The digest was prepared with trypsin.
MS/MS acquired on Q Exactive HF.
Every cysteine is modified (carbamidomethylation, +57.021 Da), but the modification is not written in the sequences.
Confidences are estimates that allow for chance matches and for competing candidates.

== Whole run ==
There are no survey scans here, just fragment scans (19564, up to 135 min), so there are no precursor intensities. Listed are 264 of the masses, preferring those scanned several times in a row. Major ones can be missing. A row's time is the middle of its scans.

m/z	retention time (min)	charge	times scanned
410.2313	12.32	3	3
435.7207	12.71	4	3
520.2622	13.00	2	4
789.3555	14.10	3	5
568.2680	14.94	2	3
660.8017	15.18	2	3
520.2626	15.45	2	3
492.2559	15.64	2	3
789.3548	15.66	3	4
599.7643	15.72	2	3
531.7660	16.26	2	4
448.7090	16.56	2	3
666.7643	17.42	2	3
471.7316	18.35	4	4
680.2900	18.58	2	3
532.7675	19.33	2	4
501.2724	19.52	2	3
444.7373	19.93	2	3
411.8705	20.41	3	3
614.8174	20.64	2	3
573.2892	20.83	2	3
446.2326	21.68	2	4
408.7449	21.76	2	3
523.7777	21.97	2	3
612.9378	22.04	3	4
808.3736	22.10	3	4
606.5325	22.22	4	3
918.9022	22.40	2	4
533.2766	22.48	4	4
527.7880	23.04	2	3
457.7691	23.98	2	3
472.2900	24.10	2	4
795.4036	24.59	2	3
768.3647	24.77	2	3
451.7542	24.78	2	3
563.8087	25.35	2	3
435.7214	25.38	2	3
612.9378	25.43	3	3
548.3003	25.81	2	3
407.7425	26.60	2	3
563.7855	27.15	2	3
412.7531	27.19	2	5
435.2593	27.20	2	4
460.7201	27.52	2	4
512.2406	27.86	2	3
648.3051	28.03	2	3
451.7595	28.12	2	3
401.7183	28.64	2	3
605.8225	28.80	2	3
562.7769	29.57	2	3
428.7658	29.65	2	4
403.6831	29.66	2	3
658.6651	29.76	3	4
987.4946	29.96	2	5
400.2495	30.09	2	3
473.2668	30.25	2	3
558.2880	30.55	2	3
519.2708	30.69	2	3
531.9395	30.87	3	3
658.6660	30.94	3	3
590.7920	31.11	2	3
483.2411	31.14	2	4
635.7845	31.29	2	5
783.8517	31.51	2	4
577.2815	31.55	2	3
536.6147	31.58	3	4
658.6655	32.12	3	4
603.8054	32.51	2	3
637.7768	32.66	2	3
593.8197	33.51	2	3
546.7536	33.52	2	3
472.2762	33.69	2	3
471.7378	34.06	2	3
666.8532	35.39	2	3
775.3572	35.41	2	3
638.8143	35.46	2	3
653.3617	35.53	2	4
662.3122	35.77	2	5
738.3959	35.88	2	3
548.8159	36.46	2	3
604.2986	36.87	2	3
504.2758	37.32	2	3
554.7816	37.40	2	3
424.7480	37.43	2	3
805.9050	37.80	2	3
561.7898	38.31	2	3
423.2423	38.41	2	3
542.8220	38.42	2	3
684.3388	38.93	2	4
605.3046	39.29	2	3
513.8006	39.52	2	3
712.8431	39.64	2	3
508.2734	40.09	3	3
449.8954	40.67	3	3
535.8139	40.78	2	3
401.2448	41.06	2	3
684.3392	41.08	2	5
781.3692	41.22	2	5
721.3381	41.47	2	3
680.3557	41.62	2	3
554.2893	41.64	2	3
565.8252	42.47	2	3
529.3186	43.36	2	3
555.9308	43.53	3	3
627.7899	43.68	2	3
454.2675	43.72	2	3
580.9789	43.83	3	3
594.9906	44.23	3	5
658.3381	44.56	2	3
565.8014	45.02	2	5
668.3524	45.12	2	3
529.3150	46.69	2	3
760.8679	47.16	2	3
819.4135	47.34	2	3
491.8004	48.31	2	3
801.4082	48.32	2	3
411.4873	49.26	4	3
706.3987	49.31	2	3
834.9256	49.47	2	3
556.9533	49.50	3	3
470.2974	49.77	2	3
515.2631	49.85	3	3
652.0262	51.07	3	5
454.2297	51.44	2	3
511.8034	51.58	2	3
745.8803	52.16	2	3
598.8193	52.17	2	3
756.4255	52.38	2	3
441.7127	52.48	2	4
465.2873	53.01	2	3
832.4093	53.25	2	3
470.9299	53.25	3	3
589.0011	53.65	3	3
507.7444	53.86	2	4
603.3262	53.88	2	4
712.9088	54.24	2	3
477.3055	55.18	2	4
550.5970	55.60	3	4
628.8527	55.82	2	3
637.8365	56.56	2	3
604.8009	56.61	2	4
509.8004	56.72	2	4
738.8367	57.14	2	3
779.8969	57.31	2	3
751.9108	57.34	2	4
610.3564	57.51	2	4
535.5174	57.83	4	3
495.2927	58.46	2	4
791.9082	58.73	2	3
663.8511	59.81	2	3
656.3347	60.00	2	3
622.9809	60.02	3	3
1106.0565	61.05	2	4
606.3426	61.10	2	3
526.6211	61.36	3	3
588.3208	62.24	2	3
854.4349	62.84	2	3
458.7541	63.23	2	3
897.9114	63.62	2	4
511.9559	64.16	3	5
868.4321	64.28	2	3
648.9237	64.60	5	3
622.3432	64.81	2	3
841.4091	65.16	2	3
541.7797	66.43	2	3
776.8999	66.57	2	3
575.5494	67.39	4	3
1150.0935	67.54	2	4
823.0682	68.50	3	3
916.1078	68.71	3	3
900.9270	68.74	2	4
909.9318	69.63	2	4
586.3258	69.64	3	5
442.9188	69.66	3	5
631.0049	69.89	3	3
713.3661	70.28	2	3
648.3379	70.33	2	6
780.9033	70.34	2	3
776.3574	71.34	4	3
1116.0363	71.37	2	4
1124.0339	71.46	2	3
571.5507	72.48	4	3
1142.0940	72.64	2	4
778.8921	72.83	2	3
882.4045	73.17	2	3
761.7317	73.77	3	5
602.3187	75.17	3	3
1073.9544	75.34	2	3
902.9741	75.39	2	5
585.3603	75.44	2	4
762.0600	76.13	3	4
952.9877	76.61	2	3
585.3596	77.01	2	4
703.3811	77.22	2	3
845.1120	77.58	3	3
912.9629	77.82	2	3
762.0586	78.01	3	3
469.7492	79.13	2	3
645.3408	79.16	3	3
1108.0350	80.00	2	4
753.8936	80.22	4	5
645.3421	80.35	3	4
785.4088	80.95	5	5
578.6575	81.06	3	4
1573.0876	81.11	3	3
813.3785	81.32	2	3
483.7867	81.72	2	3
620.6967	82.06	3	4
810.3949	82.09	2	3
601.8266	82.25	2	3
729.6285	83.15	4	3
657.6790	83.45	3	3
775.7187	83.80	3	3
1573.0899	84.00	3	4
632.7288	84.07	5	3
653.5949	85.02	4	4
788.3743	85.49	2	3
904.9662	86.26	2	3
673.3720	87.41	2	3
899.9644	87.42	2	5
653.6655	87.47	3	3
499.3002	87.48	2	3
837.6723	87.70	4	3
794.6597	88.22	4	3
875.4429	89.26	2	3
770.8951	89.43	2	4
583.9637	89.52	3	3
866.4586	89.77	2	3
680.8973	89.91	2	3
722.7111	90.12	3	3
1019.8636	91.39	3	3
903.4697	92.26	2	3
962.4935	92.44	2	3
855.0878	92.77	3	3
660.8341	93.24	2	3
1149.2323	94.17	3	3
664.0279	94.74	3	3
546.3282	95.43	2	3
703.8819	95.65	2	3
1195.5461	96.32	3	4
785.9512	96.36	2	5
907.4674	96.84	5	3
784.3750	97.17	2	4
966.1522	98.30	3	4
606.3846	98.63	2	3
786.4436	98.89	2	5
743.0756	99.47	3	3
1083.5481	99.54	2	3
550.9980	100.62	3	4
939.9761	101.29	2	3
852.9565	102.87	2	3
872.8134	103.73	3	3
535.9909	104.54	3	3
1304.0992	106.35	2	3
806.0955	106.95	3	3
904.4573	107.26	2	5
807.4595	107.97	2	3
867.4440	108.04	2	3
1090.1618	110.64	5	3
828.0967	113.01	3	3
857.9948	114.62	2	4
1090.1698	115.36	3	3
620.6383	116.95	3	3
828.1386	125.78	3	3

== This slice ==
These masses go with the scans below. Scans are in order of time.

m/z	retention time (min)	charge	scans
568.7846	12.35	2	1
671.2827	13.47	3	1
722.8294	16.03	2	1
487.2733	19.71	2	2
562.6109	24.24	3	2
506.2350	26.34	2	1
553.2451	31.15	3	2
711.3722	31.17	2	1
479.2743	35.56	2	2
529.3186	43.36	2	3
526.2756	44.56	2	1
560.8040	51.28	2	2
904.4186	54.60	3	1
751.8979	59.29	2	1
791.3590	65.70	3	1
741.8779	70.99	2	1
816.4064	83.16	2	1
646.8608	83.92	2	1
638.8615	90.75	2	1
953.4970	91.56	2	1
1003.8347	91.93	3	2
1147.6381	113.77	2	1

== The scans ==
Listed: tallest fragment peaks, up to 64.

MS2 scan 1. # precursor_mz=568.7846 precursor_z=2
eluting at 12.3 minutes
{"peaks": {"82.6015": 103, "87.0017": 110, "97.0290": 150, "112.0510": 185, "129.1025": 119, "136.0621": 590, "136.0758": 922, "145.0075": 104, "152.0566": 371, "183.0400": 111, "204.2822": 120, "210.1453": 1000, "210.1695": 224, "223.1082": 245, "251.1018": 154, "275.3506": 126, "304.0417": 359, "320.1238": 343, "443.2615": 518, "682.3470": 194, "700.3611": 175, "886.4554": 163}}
Fragment assignments: [(443.2615, "y4"), (700.3611, "y6 +QE"), (886.4554, "y8 +SV"), (251.1018, "b2 +YS"), (129.1025, "y1-H2O"), (682.3470, "y6-H2O"), (320.1238, "b3-H2O"), (223.1082, "a2"), (136.0758, "Y immonium")]
Top hit: YSSVQEPQAK (confidence 0.90)

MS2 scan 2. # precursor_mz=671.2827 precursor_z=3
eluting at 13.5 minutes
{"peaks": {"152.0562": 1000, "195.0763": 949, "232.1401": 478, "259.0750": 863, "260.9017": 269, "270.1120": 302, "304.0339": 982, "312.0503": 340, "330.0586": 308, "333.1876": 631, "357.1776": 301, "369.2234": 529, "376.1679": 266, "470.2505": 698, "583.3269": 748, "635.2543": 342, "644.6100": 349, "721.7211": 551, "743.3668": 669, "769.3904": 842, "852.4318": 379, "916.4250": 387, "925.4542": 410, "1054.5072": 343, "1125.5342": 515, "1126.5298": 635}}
Fragment assignments: [(232.1401, "y2 +GR"), (333.1876, "y3 +T"), (470.2505, "y4 +H"), (583.3269, "y5 +L"), (769.3904, "y7 +GE"), (916.4250, "y8 +M[Oxidation]"), (852.4318, "y8-CH4SO"), (259.0750, "b2-NH3")]
Top hit: QM[Oxidation]ADTTSSEEM[Oxidation]GELHTGR (confidence 0.90)

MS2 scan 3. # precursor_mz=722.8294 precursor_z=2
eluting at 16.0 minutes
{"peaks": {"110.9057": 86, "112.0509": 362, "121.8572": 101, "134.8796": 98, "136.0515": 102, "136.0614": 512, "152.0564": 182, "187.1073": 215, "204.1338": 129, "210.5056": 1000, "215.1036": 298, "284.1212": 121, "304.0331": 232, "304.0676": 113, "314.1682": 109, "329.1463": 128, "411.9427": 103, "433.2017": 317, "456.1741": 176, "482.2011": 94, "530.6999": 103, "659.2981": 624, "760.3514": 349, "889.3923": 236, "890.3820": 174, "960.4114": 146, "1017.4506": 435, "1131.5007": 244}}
Fragment assignments: [(204.1338, "y2 +GK"), (433.2017, "y5 +GGD"), (659.2981, "y7 +PE"), (760.3514, "y8 +T"), (889.3923, "y9 +E"), (960.4114, "y10 +A"), (1017.4506, "y11 +G"), (1131.5007, "y12 +N"), (215.1036, "b2 +VD"), (314.1682, "b3 +V"), (187.1073, "a2"), (329.1463, "int(DVN)"), (456.1741, "int(PEGGD)")]
Top hit: VDVNGAETPEGGDGK (confidence 0.99)

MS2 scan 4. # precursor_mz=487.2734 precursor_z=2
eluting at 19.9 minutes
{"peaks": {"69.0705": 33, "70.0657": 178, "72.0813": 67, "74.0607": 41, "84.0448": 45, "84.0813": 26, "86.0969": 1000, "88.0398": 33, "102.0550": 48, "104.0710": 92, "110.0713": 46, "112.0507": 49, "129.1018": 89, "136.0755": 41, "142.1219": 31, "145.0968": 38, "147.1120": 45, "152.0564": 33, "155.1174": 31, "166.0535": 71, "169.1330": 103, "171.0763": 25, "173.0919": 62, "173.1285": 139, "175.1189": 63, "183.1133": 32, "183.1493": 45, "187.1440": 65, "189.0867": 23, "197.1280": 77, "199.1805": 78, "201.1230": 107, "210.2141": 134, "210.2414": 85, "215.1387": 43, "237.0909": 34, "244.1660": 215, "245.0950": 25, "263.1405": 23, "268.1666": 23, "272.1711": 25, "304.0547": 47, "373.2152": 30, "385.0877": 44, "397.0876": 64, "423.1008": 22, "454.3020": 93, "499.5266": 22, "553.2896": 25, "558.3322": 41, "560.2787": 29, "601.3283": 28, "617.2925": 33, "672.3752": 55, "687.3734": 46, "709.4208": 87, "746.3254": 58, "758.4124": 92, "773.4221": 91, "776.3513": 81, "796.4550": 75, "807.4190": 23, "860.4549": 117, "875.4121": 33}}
Fragment assignments: [(147.1120, "y1 +K"), (244.1660, "y2 +P"), (454.3020, "y4 +PI"), (672.3752, "y6 +AM[Oxidation]"), (773.4221, "y7 +T"), (860.4549, "y8 +S"), (201.1230, "b2 +IS"), (617.2925, "b6"), (129.1018, "y1-H2O"), (709.4208, "y7-CH4SO"), (796.4550, "y8-CH4SO"), (183.1133, "b2-H2O"), (173.1285, "a2"), (145.0968, "int(TA-CO)"), (171.0763, "int(ST-H2O)"), (173.0919, "int(TA)"), (189.0867, "int(ST)"), (245.0950, "int(M[Oxidation]P)"), (70.0657, "P immonium"), (74.0607, "T immonium"), (84.0813, "K-NH3 immonium"), (86.0969, "L/I immonium")]
Top hit: ISTAM[Oxidation]PIPK (confidence 0.99)

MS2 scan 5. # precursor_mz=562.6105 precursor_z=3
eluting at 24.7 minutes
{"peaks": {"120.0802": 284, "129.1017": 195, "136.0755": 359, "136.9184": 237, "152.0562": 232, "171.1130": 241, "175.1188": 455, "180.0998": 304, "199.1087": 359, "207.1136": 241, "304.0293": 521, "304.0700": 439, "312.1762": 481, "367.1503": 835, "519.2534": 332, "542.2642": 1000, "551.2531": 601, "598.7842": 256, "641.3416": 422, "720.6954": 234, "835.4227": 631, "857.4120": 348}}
Fragment assignments: [(175.1188, "y1 +R"), (312.1762, "y2 +H"), (542.2642, "y4 +TE"), (641.3416, "y5 +V"), (857.4120, "y7 +DT"), (551.2531, "y9 2+ +PM[Oxidation]"), (199.1087, "b2 +TP"), (519.2534, "y9-CH4SO 2+"), (171.1130, "a2")]
Top hit: TPIVSSPM[Oxidation]DTVTEHR (confidence 0.99)

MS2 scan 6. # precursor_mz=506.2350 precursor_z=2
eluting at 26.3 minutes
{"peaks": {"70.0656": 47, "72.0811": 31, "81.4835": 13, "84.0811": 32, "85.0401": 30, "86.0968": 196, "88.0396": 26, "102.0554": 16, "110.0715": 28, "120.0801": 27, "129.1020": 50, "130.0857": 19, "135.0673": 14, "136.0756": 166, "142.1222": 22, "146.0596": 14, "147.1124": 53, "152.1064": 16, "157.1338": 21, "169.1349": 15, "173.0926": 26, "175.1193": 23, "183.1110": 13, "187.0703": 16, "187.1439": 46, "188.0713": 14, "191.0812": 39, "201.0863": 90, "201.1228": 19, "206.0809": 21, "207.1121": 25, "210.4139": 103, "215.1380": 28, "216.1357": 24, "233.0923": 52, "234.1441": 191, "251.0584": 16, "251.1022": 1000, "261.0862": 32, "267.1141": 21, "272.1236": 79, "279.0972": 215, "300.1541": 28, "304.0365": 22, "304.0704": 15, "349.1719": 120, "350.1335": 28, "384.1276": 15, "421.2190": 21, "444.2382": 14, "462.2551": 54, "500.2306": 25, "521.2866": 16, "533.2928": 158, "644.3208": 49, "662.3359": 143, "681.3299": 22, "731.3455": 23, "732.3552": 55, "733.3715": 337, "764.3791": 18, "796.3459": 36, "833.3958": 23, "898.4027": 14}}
Fragment assignments: [(147.1124, "y1 +K"), (234.1441, "y2 +S"), (349.1719, "y3 +D"), (462.2551, "y4 +L"), (533.2928, "y5 +A"), (662.3359, "y6 +E"), (733.3715, "y7 +A"), (279.0972, "b2 +DY"), (350.1335, "b3 +A"), (129.1020, "y1-H2O"), (130.0857, "y1-NH3"), (216.1357, "y2-H2O"), (644.3208, "y6-H2O"), (261.0862, "b2-H2O"), (88.0396, "a1"), (251.1022, "a2"), (173.0926, "int(AE-CO)"), (201.0863, "int(AE)"), (272.1236, "int(AEA)"), (300.1541, "int(ALD)"), (84.0811, "K-NH3 immonium"), (86.0968, "L/I immonium"), (102.0554, "E immonium"), (136.0756, "Y immonium")]
Top hit: DYAEALDSK (confidence 0.99)

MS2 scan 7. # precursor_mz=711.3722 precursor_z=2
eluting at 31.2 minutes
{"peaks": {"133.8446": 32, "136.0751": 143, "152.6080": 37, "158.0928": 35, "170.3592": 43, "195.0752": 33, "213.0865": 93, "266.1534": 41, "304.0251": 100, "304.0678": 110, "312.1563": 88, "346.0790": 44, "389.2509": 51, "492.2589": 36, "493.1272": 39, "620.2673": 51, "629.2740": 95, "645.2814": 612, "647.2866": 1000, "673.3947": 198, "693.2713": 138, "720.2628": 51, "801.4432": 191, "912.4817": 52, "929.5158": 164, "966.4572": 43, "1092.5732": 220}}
Fragment assignments: [(389.2509, "y3 +LTR"), (673.3947, "y6 +GQV"), (801.4432, "y7 +Q"), (929.5158, "y8 +Q"), (1092.5732, "y9 +Y"), (158.0928, "y1-NH3"), (912.4817, "y8-NH3"), (213.0865, "b2-H2O"), (312.1563, "b3-H2O"), (136.0751, "Y immonium")]
Top hit: ETVYQQGQVLTR (confidence 0.90)

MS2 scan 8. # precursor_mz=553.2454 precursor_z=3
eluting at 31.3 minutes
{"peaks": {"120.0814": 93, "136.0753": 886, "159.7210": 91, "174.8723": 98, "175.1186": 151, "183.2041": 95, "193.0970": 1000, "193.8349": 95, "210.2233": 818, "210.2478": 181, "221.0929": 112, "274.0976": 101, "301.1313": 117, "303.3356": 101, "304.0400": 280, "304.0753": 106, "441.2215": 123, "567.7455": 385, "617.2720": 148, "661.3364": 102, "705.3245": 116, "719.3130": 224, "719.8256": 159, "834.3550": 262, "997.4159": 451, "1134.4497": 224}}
Fragment assignments: [(175.1186, "y1 +R"), (705.3245, "y6"), (834.3550, "y7 +E"), (997.4159, "y8 +Y"), (567.7455, "y9 2+ +H"), (617.2720, "y10 2+ +V"), (719.3130, "y12 2+ +GF"), (221.0929, "b2 +GY"), (193.0970, "a2"), (301.1313, "int(HY)"), (441.2215, "int(GFVH)"), (120.0814, "F immonium"), (136.0753, "Y immonium")]
Top hit: GYGFVHYENEESAR (confidence 0.99)

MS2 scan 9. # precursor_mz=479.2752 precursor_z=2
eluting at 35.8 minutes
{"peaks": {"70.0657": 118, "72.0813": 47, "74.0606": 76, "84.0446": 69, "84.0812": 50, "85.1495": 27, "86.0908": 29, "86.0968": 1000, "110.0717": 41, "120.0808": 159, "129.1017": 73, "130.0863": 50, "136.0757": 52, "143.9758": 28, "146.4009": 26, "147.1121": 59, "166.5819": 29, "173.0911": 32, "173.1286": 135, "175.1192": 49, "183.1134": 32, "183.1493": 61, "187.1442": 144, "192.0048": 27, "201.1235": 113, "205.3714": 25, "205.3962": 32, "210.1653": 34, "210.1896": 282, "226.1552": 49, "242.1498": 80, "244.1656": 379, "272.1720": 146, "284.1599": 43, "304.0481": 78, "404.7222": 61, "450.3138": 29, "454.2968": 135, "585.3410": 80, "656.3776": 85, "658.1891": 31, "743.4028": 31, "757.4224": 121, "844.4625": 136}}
Against scan 4, this peptide measures about 16.00 Da lighter. The peaks in common include scan 4's b2, y1, y2 and y4. Shifted by that mass: scan 4's y6 to 656.3776, y7 to 757.4224, y8 to 844.4625.
Fragment assignments: [(147.1121, "y1 +K"), (244.1656, "y2 +P"), (454.2968, "y4 +PI"), (585.3410, "y5 +M"), (656.3776, "y6 +A"), (757.4224, "y7 +T"), (844.4625, "y8 +S"), (201.1235, "b2 +IS"), (129.1017, "y1-H2O"), (130.0863, "y1-NH3"), (226.1552, "y2-H2O"), (183.1134, "b2-H2O"), (284.1599, "b3-H2O"), (173.1286, "a2"), (173.0911, "int(TA)"), (70.0657, "P immonium"), (74.0606, "T immonium"), (84.0812, "K-NH3 immonium"), (86.0968, "L/I immonium")]
Top hit: ISTAMPIPK (confidence 0.99)

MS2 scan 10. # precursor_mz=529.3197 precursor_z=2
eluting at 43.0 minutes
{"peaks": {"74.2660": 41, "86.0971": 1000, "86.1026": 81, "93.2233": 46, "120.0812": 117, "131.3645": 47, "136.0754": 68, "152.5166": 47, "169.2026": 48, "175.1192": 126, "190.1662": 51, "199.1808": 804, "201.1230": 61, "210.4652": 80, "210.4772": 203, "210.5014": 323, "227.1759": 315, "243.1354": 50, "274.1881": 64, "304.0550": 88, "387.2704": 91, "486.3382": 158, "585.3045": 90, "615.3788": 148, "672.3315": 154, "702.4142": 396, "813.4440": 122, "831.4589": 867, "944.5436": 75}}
Fragment assignments: [(175.1192, "y1 +R"), (274.1881, "y2 +V"), (387.2704, "y3 +I"), (486.3382, "y4 +V"), (615.3788, "y5 +E"), (702.4142, "y6 +S"), (831.4589, "y7 +E"), (944.5436, "y8 +L"), (227.1759, "b2 +LL"), (813.4440, "y7-H2O"), (199.1808, "a2"), (243.1354, "int(LE)"), (86.0971, "L/I immonium")]
Top hit: LLESEVIVR (confidence 0.90)

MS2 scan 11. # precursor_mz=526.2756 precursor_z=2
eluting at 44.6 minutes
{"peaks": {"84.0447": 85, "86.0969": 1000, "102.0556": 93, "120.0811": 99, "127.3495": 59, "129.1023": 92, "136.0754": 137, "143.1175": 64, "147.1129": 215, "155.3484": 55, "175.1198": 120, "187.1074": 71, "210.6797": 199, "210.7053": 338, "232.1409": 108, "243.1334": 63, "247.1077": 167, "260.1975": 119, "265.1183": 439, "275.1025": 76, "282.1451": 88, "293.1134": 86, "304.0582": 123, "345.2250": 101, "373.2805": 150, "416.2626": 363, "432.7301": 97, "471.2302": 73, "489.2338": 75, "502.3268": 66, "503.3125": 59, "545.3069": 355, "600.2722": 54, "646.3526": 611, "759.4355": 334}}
Fragment assignments: [(175.1198, "y1 +R"), (232.1409, "y2 +G"), (345.2250, "y3 +L"), (416.2626, "y4 +A"), (545.3069, "y5 +E"), (646.3526, "y6 +T"), (759.4355, "y7 +L"), (293.1134, "b2 +EY"), (275.1025, "b2-H2O"), (489.2338, "b4-H2O"), (102.0556, "a1"), (265.1183, "a2"), (84.0447, "E-H2O immonium"), (86.0969, "L/I immonium"), (136.0754, "Y immonium")]
Top hit: EYLTEALGR (confidence 0.99)

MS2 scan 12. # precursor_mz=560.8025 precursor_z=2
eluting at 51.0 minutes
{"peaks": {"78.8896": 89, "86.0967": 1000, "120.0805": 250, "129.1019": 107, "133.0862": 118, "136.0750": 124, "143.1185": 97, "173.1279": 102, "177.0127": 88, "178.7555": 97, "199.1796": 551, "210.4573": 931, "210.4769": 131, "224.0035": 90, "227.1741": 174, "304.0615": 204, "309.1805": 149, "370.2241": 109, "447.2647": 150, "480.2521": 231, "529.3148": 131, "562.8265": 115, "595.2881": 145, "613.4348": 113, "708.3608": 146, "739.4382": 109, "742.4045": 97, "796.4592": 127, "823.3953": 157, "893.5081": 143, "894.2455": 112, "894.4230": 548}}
Fragment assignments: [(480.2521, "y4"), (595.2881, "y5 +D"), (708.3608, "y6 +I"), (823.3953, "y7 +D"), (894.4230, "y8 +A"), (227.1741, "b2 +LL"), (199.1796, "a2"), (86.0967, "L/I immonium"), (136.0750, "Y immonium")]
Top hit: LLADIDAAYR (confidence 0.99)

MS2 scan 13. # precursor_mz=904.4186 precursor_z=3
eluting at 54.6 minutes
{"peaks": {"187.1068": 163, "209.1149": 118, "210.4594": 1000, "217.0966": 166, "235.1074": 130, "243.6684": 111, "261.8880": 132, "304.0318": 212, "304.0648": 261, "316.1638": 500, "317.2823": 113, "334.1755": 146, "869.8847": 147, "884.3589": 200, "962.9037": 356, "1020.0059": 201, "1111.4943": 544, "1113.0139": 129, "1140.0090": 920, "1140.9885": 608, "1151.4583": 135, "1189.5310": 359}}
Fragment assignments: [(869.8847, "y16 2+"), (962.9037, "y18 2+ +GE"), (1111.4943, "y21 2+ +PSL"), (1140.0090, "y22 2+ +G"), (1189.5310, "y23 2+ +V"), (235.1074, "b2 +FS"), (334.1755, "b3 +V"), (217.0966, "b2-H2O"), (316.1638, "b3-H2O"), (187.1068, "int(SV)")]
Top hit: FSVVGPSLGEEYEREEEGGEQAGGAK (confidence 0.60)

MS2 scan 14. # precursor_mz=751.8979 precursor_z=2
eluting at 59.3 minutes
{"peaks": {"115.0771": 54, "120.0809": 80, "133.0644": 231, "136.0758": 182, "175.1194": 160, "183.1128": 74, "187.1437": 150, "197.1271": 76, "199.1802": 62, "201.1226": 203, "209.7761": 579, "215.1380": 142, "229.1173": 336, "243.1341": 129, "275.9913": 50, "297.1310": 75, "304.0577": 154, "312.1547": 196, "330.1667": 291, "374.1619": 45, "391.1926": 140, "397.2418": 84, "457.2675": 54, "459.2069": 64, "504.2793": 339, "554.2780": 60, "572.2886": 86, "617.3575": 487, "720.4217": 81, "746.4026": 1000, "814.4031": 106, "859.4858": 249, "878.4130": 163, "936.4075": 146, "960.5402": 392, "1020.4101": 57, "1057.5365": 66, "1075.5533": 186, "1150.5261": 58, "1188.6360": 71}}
Fragment assignments: nothing assigned
Top hit: unassigned

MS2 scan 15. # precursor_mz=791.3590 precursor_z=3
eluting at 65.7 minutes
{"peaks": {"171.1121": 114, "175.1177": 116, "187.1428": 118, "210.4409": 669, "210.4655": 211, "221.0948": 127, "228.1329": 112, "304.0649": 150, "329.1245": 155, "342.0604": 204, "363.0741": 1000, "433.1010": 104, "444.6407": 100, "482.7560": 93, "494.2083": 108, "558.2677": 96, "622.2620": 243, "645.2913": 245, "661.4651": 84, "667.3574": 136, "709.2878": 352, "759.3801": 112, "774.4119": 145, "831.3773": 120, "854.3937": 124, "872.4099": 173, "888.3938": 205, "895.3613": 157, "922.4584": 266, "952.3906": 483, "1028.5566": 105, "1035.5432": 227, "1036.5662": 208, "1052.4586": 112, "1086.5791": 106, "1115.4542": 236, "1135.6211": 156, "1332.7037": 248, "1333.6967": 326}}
Fragment assignments: [(175.1177, "y1 +R"), (622.2620, "y5"), (709.2878, "y6 +S"), (895.3613, "y7 +W"), (952.3906, "y8 +G"), (1115.4542, "y9 +Y"), (872.4099, "b8"), (645.2913, "y6-CH4SO"), (888.3938, "y8-CH4SO"), (854.3937, "b8-H2O"), (187.1428, "a2"), (329.1245, "int(PCA)")]
Top hit: LTESPCALVASQYGWSGNM[Oxidation]ER (confidence 0.90)

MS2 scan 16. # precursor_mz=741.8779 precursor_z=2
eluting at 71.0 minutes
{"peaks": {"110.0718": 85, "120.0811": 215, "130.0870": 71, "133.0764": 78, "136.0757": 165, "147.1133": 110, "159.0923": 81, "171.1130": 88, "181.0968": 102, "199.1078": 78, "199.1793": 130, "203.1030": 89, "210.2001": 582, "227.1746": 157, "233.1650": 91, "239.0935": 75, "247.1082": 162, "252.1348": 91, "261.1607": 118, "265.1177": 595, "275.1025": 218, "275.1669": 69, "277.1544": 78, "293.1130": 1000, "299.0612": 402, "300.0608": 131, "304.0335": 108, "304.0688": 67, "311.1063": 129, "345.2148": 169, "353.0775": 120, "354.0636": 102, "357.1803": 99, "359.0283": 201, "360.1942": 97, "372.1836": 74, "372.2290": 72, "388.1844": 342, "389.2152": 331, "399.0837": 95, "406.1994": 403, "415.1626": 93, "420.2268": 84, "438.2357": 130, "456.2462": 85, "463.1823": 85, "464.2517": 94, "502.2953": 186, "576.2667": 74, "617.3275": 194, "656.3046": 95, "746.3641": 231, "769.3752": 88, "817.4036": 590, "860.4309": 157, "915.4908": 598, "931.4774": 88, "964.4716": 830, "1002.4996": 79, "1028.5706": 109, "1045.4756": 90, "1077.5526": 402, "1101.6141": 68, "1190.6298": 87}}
Fragment assignments: [(147.1133, "y1 +K"), (275.1669, "y2 +Q"), (389.2152, "y3 +N"), (502.2953, "y4 +I"), (617.3275, "y5 +D"), (746.3641, "y6 +E"), (817.4036, "y7 +A"), (964.4716, "y8 +F"), (1077.5526, "y9 +L"), (1190.6298, "y10 +L"), (293.1130, "b2 +EY"), (406.1994, "b3 +L"), (130.0870, "y1-NH3"), (372.1836, "y3-NH3"), (275.1025, "b2-H2O"), (388.1844, "b3-H2O"), (265.1177, "a2"), (199.1793, "int(LL-CO)"), (227.1746, "int(LL)"), (233.1650, "int(LF-CO)"), (261.1607, "int(LF)"), (277.1544, "int(YL)"), (463.1823, "int(FAED)"), (120.0811, "F immonium"), (136.0757, "Y immonium")]
Top hit: EYLLFAEDINQK (confidence 0.99)

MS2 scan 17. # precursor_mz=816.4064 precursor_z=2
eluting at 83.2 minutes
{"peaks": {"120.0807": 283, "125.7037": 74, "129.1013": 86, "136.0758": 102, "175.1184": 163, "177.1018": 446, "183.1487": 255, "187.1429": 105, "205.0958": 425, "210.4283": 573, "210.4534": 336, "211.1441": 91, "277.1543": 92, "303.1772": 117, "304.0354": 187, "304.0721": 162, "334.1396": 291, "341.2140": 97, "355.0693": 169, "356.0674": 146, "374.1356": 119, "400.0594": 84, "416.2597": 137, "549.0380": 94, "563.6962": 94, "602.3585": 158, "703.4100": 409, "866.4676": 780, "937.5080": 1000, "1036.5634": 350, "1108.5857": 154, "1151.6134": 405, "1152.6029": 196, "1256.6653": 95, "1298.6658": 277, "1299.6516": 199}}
Fragment assignments: [(175.1184, "y1 +R"), (303.1772, "y2 +Q"), (416.2597, "y3 +L"), (602.3585, "y5 +SV"), (703.4100, "y6 +T"), (866.4676, "y7 +Y"), (937.5080, "y8 +A"), (1036.5634, "y9 +V"), (1151.6134, "y10 +D"), (1298.6658, "y11 +F"), (205.0958, "b2 +GF"), (334.1396, "b3 +E"), (177.1018, "a2"), (341.2140, "int(VLQ)"), (120.0807, "F immonium"), (136.0758, "Y immonium")]
Top hit: GFEFDVAYTSVLQR (confidence 0.99)

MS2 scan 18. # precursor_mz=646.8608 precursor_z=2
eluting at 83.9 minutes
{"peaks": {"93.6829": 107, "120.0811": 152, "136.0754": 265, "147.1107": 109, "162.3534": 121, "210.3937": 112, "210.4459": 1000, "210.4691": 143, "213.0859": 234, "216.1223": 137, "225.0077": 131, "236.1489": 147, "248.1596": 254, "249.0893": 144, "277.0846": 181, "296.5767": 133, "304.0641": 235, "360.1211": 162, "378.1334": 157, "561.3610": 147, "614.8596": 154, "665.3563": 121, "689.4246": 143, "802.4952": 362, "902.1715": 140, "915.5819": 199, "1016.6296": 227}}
Fragment assignments: [(147.1107, "y1 +K"), (248.1596, "y2 +T"), (561.3610, "y5 +SLL"), (689.4246, "y6 +Q"), (802.4952, "y7 +L"), (915.5819, "y8 +L"), (1016.6296, "y9 +T"), (277.0846, "b2 +M[Oxidation]E"), (378.1334, "b3 +T"), (213.0859, "b2-CH4SO"), (360.1211, "b3-H2O"), (249.0893, "a2"), (614.8596, "precursor-CH4SO 2+")]
Top hit: M[Oxidation]ETLLQSLLTK (confidence 0.99)

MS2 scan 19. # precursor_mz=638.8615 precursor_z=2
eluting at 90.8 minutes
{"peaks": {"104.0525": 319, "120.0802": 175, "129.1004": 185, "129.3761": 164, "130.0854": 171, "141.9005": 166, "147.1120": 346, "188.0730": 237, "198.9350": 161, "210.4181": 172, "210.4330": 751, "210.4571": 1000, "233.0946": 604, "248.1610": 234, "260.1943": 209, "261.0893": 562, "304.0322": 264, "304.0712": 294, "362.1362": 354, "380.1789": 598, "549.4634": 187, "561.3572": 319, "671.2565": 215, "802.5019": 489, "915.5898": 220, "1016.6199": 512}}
Relative to scan 18, this peptide measures about 16.00 Da lighter. Shared peaks include scan 18's y1, y2, y5, y7, y8 and y9. Moved by the same mass: scan 18's b2 to 261.0893, b3 to 362.1362.
Fragment assignments: [(147.1120, "y1 +K"), (248.1610, "y2 +T"), (561.3572, "y5 +SLL"), (802.5019, "y7 +LQ"), (915.5898, "y8 +L"), (1016.6199, "y9 +T"), (261.0893, "b2 +ME"), (362.1362, "b3 +T"), (129.1004, "y1-H2O"), (130.0854, "y1-NH3"), (233.0946, "a2"), (104.0525, "M immonium")]
Top hit: METLLQSLLTK (confidence 0.99)

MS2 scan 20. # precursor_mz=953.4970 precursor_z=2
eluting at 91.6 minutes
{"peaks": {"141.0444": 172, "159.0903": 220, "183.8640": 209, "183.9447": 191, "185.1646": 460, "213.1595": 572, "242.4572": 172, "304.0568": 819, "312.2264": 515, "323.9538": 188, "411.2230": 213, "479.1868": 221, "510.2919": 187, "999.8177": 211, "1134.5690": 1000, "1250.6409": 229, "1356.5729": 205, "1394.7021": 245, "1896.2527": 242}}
Fragment assignments: [(1134.5690, "y10"), (213.1595, "b2 +LV"), (312.2264, "b3 +V"), (185.1646, "a2")]
Top hit: LVVLSEMPAEFSVDELK (confidence 0.60)

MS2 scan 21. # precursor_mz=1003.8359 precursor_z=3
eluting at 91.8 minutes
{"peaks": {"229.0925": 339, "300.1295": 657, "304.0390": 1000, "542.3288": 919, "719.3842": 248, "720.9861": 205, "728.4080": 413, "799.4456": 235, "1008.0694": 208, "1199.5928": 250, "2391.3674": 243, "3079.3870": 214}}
Fragment assignments: [(542.3288, "y5"), (728.4080, "y6 +W"), (799.4456, "y7 +A"), (229.0925, "b2 +NN"), (300.1295, "b3 +A")]
Top hit: NNAIVGNIGHFDNEVDM[Oxidation]AGLLAWPGIQK (confidence 0.60)

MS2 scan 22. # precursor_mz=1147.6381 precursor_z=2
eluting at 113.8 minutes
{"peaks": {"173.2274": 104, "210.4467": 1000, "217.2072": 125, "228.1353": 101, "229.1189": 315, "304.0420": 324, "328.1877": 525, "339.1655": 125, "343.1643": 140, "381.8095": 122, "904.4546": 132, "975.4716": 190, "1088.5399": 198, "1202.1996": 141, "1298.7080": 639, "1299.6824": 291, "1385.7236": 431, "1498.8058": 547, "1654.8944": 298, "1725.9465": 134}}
Fragment assignments: [(904.4546, "y8"), (975.4716, "y9 +A"), (1088.5399, "y10 +L"), (1298.7080, "y12 +PL"), (1385.7236, "y13 +S"), (1498.8058, "y14 +L"), (1654.8944, "y16 +GV"), (1725.9465, "y17 +A"), (229.1189, "b2 +DL"), (328.1877, "b3 +V"), (228.1353, "int(LN)"), (343.1643, "int(LND)")]
Top hit: DLVLQAGVLSPLLAQLNDSEAK (confidence 0.90)

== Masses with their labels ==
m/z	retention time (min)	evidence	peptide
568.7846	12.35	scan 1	YSSVQEPQAK
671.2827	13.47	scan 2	QM[Oxidation]ADTTSSEEM[Oxidation]GELHTGR
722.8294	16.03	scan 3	VDVNGAETPEGGDGK
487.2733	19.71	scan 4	ISTAM[Oxidation]PIPK
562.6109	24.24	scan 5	TPIVSSPM[Oxidation]DTVTEHR
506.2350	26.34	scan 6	DYAEALDSK
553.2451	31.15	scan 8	GYGFVHYENEESAR
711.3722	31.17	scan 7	ETVYQQGQVLTR
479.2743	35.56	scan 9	ISTAMPIPK
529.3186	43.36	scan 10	LLESEVIVR
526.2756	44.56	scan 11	EYLTEALGR
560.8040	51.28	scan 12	LLADIDAAYR
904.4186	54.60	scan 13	FSVVGPSLGEEYEREEEGGEQAGGAK (uncertain)
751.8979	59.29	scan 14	not assigned
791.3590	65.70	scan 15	LTESPCALVASQYGWSGNM[Oxidation]ER
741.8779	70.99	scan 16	EYLLFAEDINQK
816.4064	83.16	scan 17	GFEFDVAYTSVLQR
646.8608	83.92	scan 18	M[Oxidation]ETLLQSLLTK
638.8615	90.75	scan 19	METLLQSLLTK
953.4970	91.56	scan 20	LVVLSEMPAEFSVDELK (uncertain)
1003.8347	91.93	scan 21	NNAIVGNIGHFDNEVDM[Oxidation]AGLLAWPGIQK (uncertain)
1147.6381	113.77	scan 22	DLVLQAGVLSPLLAQLNDSEAK